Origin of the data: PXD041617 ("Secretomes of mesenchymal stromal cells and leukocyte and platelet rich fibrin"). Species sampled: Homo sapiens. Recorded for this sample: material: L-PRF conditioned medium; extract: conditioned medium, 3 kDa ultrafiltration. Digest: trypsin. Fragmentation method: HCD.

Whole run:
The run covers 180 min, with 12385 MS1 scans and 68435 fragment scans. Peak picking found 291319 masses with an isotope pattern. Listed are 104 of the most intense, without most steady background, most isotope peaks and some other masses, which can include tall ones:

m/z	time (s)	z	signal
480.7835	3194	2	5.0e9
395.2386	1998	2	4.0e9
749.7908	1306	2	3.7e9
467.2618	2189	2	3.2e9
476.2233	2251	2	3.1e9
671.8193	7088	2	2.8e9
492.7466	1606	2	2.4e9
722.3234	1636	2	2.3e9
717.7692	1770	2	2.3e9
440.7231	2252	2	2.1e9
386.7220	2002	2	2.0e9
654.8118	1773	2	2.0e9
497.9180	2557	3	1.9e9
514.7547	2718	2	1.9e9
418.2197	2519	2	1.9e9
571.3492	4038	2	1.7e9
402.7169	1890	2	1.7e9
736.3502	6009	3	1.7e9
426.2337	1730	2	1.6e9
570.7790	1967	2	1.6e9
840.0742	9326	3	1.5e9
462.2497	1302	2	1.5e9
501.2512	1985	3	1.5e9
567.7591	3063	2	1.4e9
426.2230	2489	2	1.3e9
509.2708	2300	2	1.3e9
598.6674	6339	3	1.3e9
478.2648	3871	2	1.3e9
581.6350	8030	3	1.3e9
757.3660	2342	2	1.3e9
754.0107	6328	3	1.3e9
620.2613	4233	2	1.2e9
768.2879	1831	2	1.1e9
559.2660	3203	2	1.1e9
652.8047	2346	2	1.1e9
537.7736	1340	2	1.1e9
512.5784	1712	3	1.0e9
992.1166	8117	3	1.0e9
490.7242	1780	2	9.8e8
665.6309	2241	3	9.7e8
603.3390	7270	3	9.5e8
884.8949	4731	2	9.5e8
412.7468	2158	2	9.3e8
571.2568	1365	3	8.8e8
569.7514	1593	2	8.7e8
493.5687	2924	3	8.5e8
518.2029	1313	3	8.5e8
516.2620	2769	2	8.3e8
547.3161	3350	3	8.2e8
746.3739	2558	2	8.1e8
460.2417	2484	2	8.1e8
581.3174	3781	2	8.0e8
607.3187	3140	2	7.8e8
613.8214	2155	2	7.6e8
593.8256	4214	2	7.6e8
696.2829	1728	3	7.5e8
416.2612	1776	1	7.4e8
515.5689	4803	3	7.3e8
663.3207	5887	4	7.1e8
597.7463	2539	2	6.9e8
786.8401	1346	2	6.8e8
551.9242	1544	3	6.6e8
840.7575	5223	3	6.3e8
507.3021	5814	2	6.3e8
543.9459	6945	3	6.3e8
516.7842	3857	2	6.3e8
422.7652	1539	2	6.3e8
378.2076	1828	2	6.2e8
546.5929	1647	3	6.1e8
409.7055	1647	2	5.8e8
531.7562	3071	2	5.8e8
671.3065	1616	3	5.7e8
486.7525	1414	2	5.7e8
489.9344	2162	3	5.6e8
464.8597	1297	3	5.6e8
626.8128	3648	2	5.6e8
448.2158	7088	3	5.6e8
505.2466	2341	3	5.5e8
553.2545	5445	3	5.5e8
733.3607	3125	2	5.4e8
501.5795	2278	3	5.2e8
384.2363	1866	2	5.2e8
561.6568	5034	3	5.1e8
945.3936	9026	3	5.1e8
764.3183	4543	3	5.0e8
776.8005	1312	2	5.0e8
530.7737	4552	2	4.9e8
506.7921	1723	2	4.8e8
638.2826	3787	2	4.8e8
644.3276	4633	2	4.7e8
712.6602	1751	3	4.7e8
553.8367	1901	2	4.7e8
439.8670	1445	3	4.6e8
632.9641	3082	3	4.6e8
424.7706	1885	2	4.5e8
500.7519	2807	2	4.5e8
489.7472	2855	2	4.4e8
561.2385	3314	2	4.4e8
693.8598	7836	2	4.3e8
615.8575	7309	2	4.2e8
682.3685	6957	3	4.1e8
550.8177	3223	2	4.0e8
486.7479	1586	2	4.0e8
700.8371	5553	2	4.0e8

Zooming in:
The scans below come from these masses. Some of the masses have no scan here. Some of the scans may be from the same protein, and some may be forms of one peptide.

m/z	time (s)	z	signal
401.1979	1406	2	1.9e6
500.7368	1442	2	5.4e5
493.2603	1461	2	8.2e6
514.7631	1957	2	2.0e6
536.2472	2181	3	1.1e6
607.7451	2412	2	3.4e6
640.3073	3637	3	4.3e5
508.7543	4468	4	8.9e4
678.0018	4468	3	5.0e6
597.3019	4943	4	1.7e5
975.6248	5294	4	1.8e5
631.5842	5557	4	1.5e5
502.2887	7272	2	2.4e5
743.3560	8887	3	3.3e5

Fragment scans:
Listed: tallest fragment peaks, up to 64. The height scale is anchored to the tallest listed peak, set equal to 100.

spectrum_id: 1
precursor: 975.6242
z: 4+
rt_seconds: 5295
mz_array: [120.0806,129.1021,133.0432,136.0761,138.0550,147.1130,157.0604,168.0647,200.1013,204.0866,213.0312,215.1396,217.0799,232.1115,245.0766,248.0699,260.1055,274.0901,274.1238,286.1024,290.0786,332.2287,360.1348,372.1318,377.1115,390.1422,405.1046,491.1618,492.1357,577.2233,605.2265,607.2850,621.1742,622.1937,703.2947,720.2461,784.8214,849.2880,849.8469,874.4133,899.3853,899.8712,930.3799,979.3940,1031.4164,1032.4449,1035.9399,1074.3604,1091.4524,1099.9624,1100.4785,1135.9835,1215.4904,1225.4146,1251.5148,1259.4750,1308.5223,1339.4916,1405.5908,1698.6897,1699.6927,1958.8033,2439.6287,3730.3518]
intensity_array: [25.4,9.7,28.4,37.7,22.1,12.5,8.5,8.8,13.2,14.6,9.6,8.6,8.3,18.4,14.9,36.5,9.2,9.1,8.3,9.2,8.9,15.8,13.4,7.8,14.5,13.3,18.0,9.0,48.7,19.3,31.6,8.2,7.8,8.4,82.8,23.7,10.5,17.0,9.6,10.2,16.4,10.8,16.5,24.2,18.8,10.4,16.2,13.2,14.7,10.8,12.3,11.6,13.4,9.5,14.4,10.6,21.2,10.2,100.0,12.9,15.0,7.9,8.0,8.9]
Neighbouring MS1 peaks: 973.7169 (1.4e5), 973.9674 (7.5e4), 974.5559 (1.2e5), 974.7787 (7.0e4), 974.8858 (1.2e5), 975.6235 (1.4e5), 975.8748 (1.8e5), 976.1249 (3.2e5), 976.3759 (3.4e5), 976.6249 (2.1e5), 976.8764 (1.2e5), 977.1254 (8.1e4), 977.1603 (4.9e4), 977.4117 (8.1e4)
Assignment: SC[Carbamidomethyl]EDIDEC[Carbamidomethyl]SENMC[Carbamidomethyl]AQLC[Carbamidomethyl]VNYP[Oxidation]GGYTC[Carbamidomethyl]YC[Carbamidomethyl]DGKK
P(correct): 80%
Other possibilities: SC[Carbamidomethyl]EDIDEC[Carbamidomethyl]SENM[Oxidation]C[Carbamidomethyl]AQLC[Carbamidomethyl]VNYPGGYTC[Carbamidomethyl]YC[Carbamidomethyl]DGKK (confidence 15%)
The site of the modification is ambiguous.
From: Vitamin K-dependent protein S (PROS1, P07225)
Identified fragments, taking the likeliest candidate: 129.1021 is y1-H2O, 133.0432 is Imm-C(cam), 136.0761 is Imm-Y, 147.1130 is y1, 200.1013 is internal-AQ, 217.0799 is internal-SE, 232.1115 is internal-C[Carbamidomethyl]V-CO, 245.0766 is internal-ED, 248.0699 is b2, 260.1055 is internal-C[Carbamidomethyl]V, 274.1238 is internal-LC[Carbamidomethyl], 290.0786 is internal-C[Carbamidomethyl]E, 332.2287 is y3, 360.1348 is internal-C[Carbamidomethyl]AQ, 377.1115 is b3, 405.1046 is internal-C[Carbamidomethyl]ED, 492.1357 is b4, 577.2233 is a5, 605.2265 is b5, 607.2850 is y5, 720.2461 is b6, 849.2880 is b7, 849.8469 is y14 2+, 899.3853 is y15 2+, 930.3799 is y7, 979.3940 is y16 2+, 1031.4164 is y8, 1035.9399 is y17 2+, 1091.4524 is y18-NH3 2+, 1099.9624 is y18 2+, 1215.4904 is y20 2+, 1225.4146 is b10, 1251.5148 is y10, 1308.5223 is y11, 1698.6897 is y14, 1699.6927 is y14 M+1

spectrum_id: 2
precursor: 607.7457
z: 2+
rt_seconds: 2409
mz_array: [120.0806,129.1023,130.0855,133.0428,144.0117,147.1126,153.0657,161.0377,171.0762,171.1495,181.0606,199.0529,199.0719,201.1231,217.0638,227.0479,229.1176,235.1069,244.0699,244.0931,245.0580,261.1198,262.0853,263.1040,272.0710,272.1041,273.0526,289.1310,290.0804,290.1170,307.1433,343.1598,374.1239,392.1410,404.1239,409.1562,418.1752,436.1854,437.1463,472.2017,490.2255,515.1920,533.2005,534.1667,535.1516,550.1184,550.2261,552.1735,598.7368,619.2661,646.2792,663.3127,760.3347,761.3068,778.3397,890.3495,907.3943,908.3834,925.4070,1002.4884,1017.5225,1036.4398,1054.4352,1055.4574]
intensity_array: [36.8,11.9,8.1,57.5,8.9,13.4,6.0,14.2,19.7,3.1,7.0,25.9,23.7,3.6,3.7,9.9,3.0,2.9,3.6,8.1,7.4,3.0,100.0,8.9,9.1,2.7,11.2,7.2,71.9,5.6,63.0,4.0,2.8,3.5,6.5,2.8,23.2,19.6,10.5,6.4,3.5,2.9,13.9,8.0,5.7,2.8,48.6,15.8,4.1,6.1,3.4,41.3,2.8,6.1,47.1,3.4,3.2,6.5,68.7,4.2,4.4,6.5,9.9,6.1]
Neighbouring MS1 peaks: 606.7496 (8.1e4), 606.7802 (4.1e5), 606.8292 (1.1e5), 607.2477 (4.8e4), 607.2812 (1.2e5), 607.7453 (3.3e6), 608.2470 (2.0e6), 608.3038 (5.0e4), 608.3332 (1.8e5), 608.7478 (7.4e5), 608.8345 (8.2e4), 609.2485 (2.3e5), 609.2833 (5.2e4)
Assignment: C[Carbamidomethyl]EFDINEC[Carbamidomethyl]K
P(correct): 99%
From: Vitamin K-dependent protein S (PROS1, P07225)
Identified fragments: 120.0806 is Imm-F, 129.1023 is y1-H2O, 130.0855 is y1-NH3, 133.0428 is a1, 147.1126 is y1, 201.1231 is internal-DI-CO, 229.1176 is internal-DI, 235.1069 is internal-FD-CO, 244.0931 is internal-NE, 262.0853 is a2, 263.1040 is internal-FD, 272.0710 is b2-H2O, 289.1310 is y2-H2O, 290.0804 is b2, 290.1170 is y2-NH3, 307.1433 is y2, 343.1598 is internal-DIN, 404.1239 is internal-NEC[Carbamidomethyl], 409.1562 is a3, 418.1752 is y3-H2O, 436.1854 is y3, 437.1463 is b3, 472.2017 is internal-DINE, 490.2255 is internal-FDIN, 533.2005 is y4-NH3, 534.1667 is b4-H2O, 550.2261 is y4, 552.1735 is b4, 598.7368 is precursor-H2O 2+, 646.2792 is y5-NH3, 663.3127 is y5, 760.3347 is y6-H2O, 778.3397 is y6, 907.3943 is y7-H2O, 908.3834 is y7-NH3, 925.4070 is y7, 1036.4398 is y8-H2O

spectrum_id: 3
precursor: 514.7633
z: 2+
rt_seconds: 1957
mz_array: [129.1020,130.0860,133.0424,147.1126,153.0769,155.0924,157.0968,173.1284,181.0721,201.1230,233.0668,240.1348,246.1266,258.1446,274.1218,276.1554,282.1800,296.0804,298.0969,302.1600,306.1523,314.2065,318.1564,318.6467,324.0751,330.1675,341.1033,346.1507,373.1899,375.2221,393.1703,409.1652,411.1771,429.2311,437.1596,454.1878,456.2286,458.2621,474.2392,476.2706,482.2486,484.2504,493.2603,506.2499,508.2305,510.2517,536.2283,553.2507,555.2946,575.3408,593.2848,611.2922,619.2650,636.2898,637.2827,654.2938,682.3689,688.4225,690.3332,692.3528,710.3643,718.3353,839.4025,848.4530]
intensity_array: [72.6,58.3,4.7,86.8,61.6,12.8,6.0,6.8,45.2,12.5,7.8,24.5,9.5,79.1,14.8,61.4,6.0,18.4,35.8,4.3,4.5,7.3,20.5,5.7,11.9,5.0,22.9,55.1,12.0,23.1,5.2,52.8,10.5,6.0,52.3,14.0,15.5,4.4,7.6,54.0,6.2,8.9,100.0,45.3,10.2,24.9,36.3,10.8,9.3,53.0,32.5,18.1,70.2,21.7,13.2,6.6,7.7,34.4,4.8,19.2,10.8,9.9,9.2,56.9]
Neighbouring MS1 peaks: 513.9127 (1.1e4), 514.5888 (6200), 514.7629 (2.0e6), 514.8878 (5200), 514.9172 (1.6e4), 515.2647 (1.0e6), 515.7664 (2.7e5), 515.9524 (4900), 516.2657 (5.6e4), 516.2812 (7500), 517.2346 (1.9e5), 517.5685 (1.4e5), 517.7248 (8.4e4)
Assignment: [Carbamyl]-HC[Carbamidomethyl]LVTVEK
P(correct): 90%
From: Vitamin K-dependent protein S (PROS1, P07225)
Identified fragments: 129.1020 is y1-H2O, 130.0860 is y1-NH3, 133.0424 is Imm-C(cam), 147.1126 is y1, 153.0769 is a1, 173.1284 is internal-VT-CO, 181.0721 is b1, 201.1230 is internal-VT, 246.1266 is internal-C[Carbamidomethyl]L-CO, 258.1446 is y2-H2O, 274.1218 is internal-C[Carbamidomethyl]L, 276.1554 is y2, 314.2065 is internal-LVT, 318.6467 is b5-H2O 2+, 330.1675 is internal-TVE, 341.1033 is b2, 373.1899 is internal-C[Carbamidomethyl]LV, 375.2221 is y3, 429.2311 is internal-VTVE, 454.1878 is b3, 458.2621 is y4-H2O, 474.2392 is internal-C[Carbamidomethyl]LVT, 476.2706 is y4, 506.2499 is precursor-NH3 2+, 553.2507 is b4, 575.3408 is y5, 636.2898 is b5-H2O, 654.2938 is b5, 688.4225 is y6, 848.4530 is y7

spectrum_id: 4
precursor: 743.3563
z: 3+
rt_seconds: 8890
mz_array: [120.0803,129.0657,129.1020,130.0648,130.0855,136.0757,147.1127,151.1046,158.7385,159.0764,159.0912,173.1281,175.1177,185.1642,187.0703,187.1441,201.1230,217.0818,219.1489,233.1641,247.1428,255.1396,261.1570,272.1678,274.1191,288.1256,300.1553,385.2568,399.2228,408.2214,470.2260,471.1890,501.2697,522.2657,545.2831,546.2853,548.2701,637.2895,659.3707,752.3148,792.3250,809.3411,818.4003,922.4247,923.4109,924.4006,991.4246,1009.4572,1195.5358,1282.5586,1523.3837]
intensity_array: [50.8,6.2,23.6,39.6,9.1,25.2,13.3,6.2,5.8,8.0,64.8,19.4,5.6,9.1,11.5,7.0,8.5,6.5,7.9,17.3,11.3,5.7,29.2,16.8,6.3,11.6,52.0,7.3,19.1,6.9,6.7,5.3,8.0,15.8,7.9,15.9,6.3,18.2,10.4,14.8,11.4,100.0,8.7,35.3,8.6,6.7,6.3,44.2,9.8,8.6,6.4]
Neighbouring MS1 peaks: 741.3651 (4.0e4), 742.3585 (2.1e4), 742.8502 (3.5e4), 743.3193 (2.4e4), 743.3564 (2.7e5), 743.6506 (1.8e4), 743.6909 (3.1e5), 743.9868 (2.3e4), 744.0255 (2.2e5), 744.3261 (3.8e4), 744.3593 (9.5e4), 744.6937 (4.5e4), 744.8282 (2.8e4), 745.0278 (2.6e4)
Assignment: ADIVFLTDASWSIGDDNFNK
P(correct): 99%
From: Collagen alpha-1(XII) chain (COL12A1, Q99715)
Identified fragments: 120.0803 is Imm-F, 129.1020 is y1-H2O, 130.0855 is y1-NH3, 147.1127 is y1, 159.0764 is a2, 159.0912 is Imm-W, 173.1281 is internal-SI-CO, 187.0703 is b2, 201.1230 is internal-SI, 217.0818 is internal-TD, 219.1489 is internal-VF-CO, 247.1428 is internal-VF, 261.1570 is y2, 274.1191 is internal-SW, 300.1553 is b3, 399.2228 is b4, 408.2214 is y3, 522.2657 is y4, 546.2853 is b5, 637.2895 is y5, 659.3707 is b6, 752.3148 is y6, 792.3250 is y7-NH3, 809.3411 is y7, 922.4247 is y8, 1009.4572 is y9, 1195.5358 is y10, 1282.5586 is y11

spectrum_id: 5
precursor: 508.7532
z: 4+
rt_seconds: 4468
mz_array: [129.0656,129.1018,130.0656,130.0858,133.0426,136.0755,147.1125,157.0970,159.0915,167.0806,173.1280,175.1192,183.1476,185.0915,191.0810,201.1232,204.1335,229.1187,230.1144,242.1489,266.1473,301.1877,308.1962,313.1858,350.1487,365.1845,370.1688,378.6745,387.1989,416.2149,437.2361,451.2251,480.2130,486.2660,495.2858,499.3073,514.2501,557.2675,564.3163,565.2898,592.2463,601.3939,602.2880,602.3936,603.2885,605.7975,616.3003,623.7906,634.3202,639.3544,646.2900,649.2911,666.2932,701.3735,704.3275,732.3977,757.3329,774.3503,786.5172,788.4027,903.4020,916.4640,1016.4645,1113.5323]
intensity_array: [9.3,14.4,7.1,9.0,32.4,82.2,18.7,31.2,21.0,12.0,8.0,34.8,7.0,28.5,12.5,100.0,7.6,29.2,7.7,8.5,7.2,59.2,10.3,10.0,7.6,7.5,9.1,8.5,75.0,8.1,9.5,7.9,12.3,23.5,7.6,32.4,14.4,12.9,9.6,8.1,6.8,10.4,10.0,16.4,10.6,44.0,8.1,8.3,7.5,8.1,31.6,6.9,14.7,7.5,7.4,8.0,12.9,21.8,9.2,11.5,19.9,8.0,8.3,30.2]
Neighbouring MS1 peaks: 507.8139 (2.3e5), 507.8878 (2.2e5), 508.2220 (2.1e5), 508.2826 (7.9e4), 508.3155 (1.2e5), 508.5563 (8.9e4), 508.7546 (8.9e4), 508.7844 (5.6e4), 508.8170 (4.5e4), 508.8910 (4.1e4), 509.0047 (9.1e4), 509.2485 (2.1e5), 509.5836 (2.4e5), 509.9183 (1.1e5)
Assignment: IQALSLC[Carbamidomethyl]SDQQSHLEFR
P(correct): 90%
From: Vitamin K-dependent protein S (PROS1, P07225)
Identified fragments: 133.0426 is Imm-C(cam), 175.1192 is y1, 242.1489 is b2, 313.1858 is b3, 451.2251 is y3, 495.2858 is b5-H2O, 514.2501 is y8-NH3 2+, 564.3163 is y4, 623.7906 is y10 2+, 701.3735 is y5, 788.4027 is y6, 916.4640 is y7

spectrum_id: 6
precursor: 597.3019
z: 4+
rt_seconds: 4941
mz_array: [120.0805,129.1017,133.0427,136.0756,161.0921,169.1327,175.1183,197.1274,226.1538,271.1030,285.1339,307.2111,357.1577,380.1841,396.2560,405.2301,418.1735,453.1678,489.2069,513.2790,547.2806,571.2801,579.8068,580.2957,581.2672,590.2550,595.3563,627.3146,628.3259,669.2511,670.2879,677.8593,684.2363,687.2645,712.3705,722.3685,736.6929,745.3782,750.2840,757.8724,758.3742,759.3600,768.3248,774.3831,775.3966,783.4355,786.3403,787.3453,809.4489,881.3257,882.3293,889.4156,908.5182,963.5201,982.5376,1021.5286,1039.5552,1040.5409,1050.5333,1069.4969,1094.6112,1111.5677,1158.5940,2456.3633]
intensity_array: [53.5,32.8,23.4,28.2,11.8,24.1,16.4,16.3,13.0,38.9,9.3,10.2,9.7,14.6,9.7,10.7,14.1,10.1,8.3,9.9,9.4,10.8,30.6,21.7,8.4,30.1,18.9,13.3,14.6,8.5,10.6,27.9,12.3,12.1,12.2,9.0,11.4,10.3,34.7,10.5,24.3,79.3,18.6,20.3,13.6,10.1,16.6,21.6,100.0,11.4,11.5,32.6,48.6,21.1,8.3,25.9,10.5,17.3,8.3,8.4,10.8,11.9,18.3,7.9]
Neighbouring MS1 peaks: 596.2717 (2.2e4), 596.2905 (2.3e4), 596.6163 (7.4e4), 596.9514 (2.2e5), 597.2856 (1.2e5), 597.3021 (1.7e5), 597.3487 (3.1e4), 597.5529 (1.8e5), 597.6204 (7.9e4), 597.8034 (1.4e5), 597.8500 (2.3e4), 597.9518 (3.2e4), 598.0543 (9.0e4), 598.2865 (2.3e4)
Assignment: unknown

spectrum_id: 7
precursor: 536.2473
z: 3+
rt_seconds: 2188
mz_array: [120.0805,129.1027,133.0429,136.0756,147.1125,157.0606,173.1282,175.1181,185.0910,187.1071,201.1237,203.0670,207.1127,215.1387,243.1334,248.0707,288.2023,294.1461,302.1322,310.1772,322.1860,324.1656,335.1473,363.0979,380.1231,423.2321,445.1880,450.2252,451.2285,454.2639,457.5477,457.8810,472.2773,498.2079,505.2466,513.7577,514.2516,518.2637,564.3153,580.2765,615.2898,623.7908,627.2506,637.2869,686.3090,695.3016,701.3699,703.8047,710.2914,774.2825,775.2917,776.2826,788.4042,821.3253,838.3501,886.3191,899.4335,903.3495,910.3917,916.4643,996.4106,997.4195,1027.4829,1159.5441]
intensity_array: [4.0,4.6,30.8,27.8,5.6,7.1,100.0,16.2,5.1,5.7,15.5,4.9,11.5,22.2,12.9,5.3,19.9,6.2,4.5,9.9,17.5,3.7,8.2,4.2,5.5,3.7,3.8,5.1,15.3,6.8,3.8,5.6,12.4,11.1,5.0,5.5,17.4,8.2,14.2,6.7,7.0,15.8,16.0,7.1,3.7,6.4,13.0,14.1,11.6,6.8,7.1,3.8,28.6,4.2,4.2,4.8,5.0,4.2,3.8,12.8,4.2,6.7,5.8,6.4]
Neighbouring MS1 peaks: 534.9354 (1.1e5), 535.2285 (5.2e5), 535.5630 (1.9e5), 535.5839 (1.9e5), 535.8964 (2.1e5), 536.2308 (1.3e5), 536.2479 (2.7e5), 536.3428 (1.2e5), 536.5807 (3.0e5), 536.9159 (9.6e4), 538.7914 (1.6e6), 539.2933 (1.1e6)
Against scan 5, the neutral mass is about 425.26 Da lighter. The peaks in common include scan 5's y1, y3, y4, y5, y6, y7 and y10 2+.
Assignment: SLC[Carbamidomethyl]SDQQSHLEFR
P(correct): 99%
From: Vitamin K-dependent protein S (PROS1, P07225)
Identified fragments: 120.0805 is Imm-F, 133.0429 is Imm-C(cam), 173.1282 is a2, 175.1181 is y1, 201.1237 is b2, 203.0670 is internal-SD, 215.1387 is internal-LE-CO, 243.1334 is internal-LE, 248.0707 is internal-C[Carbamidomethyl]S, 322.1860 is y2, 363.0979 is internal-C[Carbamidomethyl]SD, 450.2252 is y7-NH3 2+, 451.2285 is y3, 513.7577 is y8-H2O 2+, 514.2516 is y8-NH3 2+, 564.3153 is y4, 580.2765 is y9 2+, 623.7908 is y10 2+, 701.3699 is y5, 703.8047 is y11 2+, 788.4042 is y6, 899.4335 is y7-NH3, 916.4643 is y7, 1027.4829 is y8-NH3, 1159.5441 is y9

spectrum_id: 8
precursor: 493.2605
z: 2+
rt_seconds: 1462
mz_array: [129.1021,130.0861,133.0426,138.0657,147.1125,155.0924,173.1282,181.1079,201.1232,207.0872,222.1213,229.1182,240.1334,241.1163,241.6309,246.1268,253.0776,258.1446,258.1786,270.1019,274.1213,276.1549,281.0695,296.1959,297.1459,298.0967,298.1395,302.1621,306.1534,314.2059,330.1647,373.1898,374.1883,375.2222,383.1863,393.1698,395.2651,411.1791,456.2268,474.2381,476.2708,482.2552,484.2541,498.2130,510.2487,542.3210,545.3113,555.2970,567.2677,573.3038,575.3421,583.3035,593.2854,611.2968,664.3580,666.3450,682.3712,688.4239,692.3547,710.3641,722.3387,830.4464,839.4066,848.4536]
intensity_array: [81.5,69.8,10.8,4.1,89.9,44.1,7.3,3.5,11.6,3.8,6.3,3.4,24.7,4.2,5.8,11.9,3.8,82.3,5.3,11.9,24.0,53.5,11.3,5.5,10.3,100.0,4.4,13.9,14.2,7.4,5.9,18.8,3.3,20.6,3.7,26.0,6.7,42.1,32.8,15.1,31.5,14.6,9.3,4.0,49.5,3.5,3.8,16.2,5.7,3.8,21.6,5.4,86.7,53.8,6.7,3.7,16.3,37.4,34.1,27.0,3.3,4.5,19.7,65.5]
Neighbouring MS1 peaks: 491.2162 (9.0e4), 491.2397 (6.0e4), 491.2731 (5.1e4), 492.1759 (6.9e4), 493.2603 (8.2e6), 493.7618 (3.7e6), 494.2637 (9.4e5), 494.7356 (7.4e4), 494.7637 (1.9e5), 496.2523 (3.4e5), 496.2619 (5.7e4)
Compared with scan 3, this peptide measures about 43.01 Da lighter. Recurring here: that scan's y1, y2, y3, y4, y5, y6 and y7. Moved by the same mass: scan 3's b2 to 298.0967, b3 to 411.1791, b4 to 510.2487, b5 to 611.2968.
Assignment: HC[Carbamidomethyl]LVTVEK
P(correct): 99%
From: Vitamin K-dependent protein S (PROS1, P07225)
Identified fragments: 129.1021 is y1-H2O, 130.0861 is y1-NH3, 133.0426 is Imm-C(cam), 147.1125 is y1, 173.1282 is internal-VT-CO, 201.1232 is internal-VT, 229.1182 is internal-VE, 246.1268 is internal-C[Carbamidomethyl]L-CO, 258.1446 is y2-H2O, 270.1019 is a2, 274.1213 is internal-C[Carbamidomethyl]L, 276.1549 is y2, 296.1959 is internal-LVT-H2O, 297.1459 is b5-H2O 2+, 298.0967 is b2, 306.1534 is b5 2+, 314.2059 is internal-LVT, 330.1647 is internal-TVE, 373.1898 is internal-C[Carbamidomethyl]LV, 375.2222 is y3, 383.1863 is a3, 393.1698 is b3-H2O, 411.1791 is b3, 474.2381 is internal-C[Carbamidomethyl]LVT, 476.2708 is y4, 482.2552 is a4, 484.2541 is precursor-H2O 2+, 510.2487 is b4, 575.3421 is y5, 583.3035 is a5, 593.2854 is b5-H2O, 611.2968 is b5, 682.3712 is a6, 688.4239 is y6, 692.3547 is b6-H2O, 710.3641 is b6, 830.4464 is y7-H2O, 839.4066 is b7, 848.4536 is y7

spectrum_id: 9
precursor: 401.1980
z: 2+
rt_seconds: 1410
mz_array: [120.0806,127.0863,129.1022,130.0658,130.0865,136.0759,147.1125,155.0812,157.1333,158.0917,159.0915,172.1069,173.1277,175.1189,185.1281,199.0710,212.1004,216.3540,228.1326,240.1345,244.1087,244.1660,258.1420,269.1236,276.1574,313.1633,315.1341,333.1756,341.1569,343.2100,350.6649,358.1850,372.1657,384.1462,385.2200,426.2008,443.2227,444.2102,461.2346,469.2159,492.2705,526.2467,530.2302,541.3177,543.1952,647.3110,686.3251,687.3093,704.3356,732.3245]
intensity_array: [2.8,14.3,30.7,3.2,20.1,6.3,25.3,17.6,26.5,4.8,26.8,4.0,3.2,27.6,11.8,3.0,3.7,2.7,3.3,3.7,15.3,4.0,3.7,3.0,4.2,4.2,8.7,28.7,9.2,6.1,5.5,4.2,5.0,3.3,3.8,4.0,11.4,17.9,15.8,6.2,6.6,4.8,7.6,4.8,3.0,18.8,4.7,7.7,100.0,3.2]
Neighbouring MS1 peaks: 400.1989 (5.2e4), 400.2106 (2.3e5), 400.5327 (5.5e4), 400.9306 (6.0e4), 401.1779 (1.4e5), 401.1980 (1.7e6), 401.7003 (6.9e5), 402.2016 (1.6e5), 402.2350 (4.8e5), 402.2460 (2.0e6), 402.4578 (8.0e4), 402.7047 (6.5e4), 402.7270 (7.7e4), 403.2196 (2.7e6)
Assignment: PGWQGEK
P(correct): 99%
From: Vitamin K-dependent protein S (PROS1, P07225)
Identified fragments: 127.0863 is a2, 129.1022 is y1-H2O, 130.0865 is y1-NH3, 147.1125 is y1, 155.0812 is b2, 159.0915 is Imm-W, 244.1087 is internal-GW, 258.1420 is y2-H2O, 276.1574 is y2, 313.1633 is a3, 333.1756 is y3, 341.1569 is b3, 372.1657 is internal-GWQ, 443.2227 is y4-H2O, 444.2102 is y4-NH3, 461.2346 is y4, 469.2159 is b4, 526.2467 is b5, 647.3110 is y5, 686.3251 is y6-H2O, 687.3093 is y6-NH3, 704.3356 is y6

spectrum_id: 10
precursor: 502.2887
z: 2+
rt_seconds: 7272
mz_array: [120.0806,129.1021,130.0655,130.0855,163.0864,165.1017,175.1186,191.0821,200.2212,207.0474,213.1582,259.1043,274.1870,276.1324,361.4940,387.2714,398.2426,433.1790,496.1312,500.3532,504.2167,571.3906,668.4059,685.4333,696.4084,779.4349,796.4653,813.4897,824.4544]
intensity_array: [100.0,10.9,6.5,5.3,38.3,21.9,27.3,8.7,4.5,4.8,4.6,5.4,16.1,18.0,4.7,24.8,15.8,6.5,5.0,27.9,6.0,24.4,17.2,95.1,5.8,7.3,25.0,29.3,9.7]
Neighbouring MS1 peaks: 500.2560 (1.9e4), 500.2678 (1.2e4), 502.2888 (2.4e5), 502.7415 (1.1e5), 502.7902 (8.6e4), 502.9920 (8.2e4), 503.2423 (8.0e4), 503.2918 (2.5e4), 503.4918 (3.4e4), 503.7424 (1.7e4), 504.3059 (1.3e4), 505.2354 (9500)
Assignment: no peptide assigned

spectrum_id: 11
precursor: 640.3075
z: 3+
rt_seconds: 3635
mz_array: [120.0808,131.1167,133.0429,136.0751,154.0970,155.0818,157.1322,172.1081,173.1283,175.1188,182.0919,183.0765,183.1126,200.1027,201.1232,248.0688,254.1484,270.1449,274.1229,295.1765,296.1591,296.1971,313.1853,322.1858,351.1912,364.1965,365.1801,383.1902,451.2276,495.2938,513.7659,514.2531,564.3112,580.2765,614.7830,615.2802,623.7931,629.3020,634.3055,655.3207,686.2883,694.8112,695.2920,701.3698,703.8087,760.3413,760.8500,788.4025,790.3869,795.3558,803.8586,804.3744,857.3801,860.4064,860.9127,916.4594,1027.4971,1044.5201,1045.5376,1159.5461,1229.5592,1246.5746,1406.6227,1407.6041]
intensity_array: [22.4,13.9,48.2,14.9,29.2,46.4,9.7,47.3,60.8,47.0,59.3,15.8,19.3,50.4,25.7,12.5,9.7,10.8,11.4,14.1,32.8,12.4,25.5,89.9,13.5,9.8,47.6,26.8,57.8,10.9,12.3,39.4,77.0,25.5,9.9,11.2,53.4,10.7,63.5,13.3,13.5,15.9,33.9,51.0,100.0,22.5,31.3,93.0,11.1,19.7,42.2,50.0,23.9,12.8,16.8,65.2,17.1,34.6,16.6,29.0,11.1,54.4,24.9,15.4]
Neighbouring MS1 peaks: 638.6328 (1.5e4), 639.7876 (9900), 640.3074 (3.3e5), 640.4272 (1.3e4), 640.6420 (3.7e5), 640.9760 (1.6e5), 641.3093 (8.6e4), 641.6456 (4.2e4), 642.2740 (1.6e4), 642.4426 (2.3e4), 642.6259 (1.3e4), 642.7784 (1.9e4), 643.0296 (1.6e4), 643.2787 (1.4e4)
Compared with scan 5, this peptide measures about 113.08 Da lighter. Shared peaks include that scan's y1, y3, y4, y5, y6, y7 and y10 2+. Shifted by that mass: that scan's b3 to 200.1027 (b2 here).
Assignment: QALSLC[Carbamidomethyl]SDQQSHLEFR
P(correct): 99%
From: Vitamin K-dependent protein S (PROS1, P07225)
Identified fragments: 120.0808 is Imm-F, 133.0429 is Imm-C(cam), 172.1081 is a2, 173.1283 is internal-LS-CO, 175.1188 is y1, 182.0919 is b2-H2O, 183.0765 is b2-NH3, 183.1126 is internal-LS-H2O, 200.1027 is b2, 201.1232 is internal-LS, 248.0688 is internal-C[Carbamidomethyl]S, 274.1229 is internal-LC[Carbamidomethyl], 295.1765 is b3-H2O, 296.1591 is b3-NH3, 313.1853 is b3, 322.1858 is y2, 351.1912 is y5 2+, 383.1902 is b4-NH3, 451.2276 is y3, 495.2938 is b5-H2O, 514.2531 is y8-NH3 2+, 564.3112 is y4, 580.2765 is y9 2+, 614.7830 is y10-H2O 2+, 615.2802 is y10-NH3 2+, 623.7931 is y10 2+, 634.3055 is precursor-H2O 3+, 655.3207 is b6-H2O, 695.2920 is y11-NH3 2+, 701.3698 is y5, 703.8087 is y11 2+, 760.3413 is y12 2+, 760.8500 is y12 2+ M+1, 788.4025 is y6, 795.3558 is y13-NH3 2+, 803.8586 is y13 2+, 857.3801 is b8-H2O, 860.4064 is y14 2+, 860.9127 is y14 2+ M+1, 916.4594 is y7, 1027.4971 is y8-NH3, 1044.5201 is y8, 1159.5461 is y9, 1229.5592 is y10-NH3, 1246.5746 is y10, 1406.6227 is y11

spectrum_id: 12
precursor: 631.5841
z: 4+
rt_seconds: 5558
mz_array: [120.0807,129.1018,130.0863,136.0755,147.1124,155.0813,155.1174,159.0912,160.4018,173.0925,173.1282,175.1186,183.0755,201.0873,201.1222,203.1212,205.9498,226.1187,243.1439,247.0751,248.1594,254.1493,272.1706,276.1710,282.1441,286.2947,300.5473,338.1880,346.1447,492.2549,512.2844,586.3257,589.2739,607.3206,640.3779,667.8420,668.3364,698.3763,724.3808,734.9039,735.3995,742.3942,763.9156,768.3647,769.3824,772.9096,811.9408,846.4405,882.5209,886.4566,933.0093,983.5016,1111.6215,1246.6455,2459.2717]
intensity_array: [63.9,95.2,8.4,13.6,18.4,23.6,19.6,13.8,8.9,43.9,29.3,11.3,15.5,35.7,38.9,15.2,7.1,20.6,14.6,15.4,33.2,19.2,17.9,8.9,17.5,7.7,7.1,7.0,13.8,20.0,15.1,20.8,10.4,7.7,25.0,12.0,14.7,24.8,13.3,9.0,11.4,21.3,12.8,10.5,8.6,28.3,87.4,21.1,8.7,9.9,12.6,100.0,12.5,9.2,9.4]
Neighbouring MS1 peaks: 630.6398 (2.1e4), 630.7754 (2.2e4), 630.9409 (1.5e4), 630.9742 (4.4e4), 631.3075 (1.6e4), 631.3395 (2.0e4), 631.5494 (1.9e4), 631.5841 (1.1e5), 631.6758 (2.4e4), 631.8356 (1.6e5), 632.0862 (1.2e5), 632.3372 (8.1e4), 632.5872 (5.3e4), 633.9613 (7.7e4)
Assignment: EAVMDINKPGPLFKPEN[Ammonia-loss]GLLETK
P(correct): 35%
From: Vitamin K-dependent protein S (PROS1, P07225), if the peptide is right
Identified fragments: 120.0807 is Imm-F, 129.1018 is y1-H2O, 130.0863 is y1-NH3, 147.1124 is y1, 155.0813 is internal-PG, 173.0925 is a2, 183.0755 is b2-H2O, 201.0873 is b2, 243.1439 is internal-NK, 247.0751 is internal-MD, 248.1594 is y2, 276.1710 is internal-FK, 282.1441 is b3-H2O, 346.1447 is internal-VMD, 492.2549 is y9 2+, 512.2844 is internal-PGPLF, 640.3779 is internal-PGPLFK, 698.3763 is y19 3+, 734.9039 is y13 2+, 735.3995 is y13 2+ M+1, 811.9408 is y15 2+, 886.4566 is y8, 933.0093 is y17 2+, 983.5016 is y9

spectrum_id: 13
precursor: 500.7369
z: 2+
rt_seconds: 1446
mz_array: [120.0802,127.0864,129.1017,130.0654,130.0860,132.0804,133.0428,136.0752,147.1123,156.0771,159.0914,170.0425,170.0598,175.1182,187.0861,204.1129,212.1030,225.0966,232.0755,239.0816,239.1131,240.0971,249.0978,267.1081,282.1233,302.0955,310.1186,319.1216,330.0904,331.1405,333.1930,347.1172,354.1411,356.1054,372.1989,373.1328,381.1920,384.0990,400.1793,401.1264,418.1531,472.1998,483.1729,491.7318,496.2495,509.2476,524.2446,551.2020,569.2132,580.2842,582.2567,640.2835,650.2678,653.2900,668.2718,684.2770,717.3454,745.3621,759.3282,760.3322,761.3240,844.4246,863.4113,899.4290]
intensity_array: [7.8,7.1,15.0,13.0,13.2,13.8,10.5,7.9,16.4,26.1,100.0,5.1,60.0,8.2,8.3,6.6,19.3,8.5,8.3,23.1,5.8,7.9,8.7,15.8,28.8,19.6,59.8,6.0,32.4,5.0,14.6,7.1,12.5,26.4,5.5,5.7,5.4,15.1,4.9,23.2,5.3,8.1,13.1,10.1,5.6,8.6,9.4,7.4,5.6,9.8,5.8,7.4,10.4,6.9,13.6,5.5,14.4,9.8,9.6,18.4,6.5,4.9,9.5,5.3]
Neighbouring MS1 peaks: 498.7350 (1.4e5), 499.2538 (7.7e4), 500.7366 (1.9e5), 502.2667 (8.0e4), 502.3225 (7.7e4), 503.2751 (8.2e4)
Assignment: HSC[Carbamidomethyl]PSVWK
P(correct): 80%
From: Vitamin K-dependent protein S (PROS1, P07225), if the peptide is right
Identified fragments: 129.1017 is y1-H2O, 130.0860 is y1-NH3, 133.0428 is Imm-C(cam), 147.1123 is y1, 159.0914 is Imm-W, 225.0966 is b2, 333.1930 is y2, 491.7318 is precursor-H2O 2+, 551.2020 is b5-H2O, 569.2132 is b5, 640.2835 is a6, 650.2678 is b6-H2O, 668.2718 is b6, 863.4113 is y7

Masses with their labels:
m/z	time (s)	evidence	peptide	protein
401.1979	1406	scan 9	PGWQGEK	PROS1
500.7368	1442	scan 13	HSC[Carbamidomethyl]PSVWK (uncertain)	PROS1, if the peptide is right
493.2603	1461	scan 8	HC[Carbamidomethyl]LVTVEK	PROS1
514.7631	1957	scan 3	[Carbamyl]-HC[Carbamidomethyl]LVTVEK	PROS1
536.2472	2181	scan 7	SLC[Carbamidomethyl]SDQQSHLEFR	PROS1
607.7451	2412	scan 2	C[Carbamidomethyl]EFDINEC[Carbamidomethyl]K	PROS1
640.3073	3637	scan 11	QALSLC[Carbamidomethyl]SDQQSHLEFR	PROS1
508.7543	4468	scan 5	IQALSLC[Carbamidomethyl]SDQQSHLEFR	PROS1
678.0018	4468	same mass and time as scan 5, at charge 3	IQALSLC[Carbamidomethyl]SDQQSHLEFR	PROS1
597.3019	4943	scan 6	unknown	-
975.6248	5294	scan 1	SC[Carbamidomethyl]EDIDEC[Carbamidomethyl]SENMC[Carbamidomethyl]AQLC[Carbamidomethyl]VNYP[Oxidation]GGYTC[Carbamidomethyl]YC[Carbamidomethyl]DGKK (site uncertain)	PROS1
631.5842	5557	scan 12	EAVMDINKPGPLFKPEN[Ammonia-loss]GLLETK (only a guess)	PROS1, if the peptide is right
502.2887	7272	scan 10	unknown	-
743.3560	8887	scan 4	ADIVFLTDASWSIGDDNFNK	COL12A1

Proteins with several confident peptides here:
- Scans 1, 2, 3, 5, 7, 8, 9 and 11: 7 peptides of Vitamin K-dependent protein S (PROS1, P07225). These scans cover residues 147-162, 240-271, 474-481 and 562-578 of its 676 residues. Scans 12 and 13 may belong here too.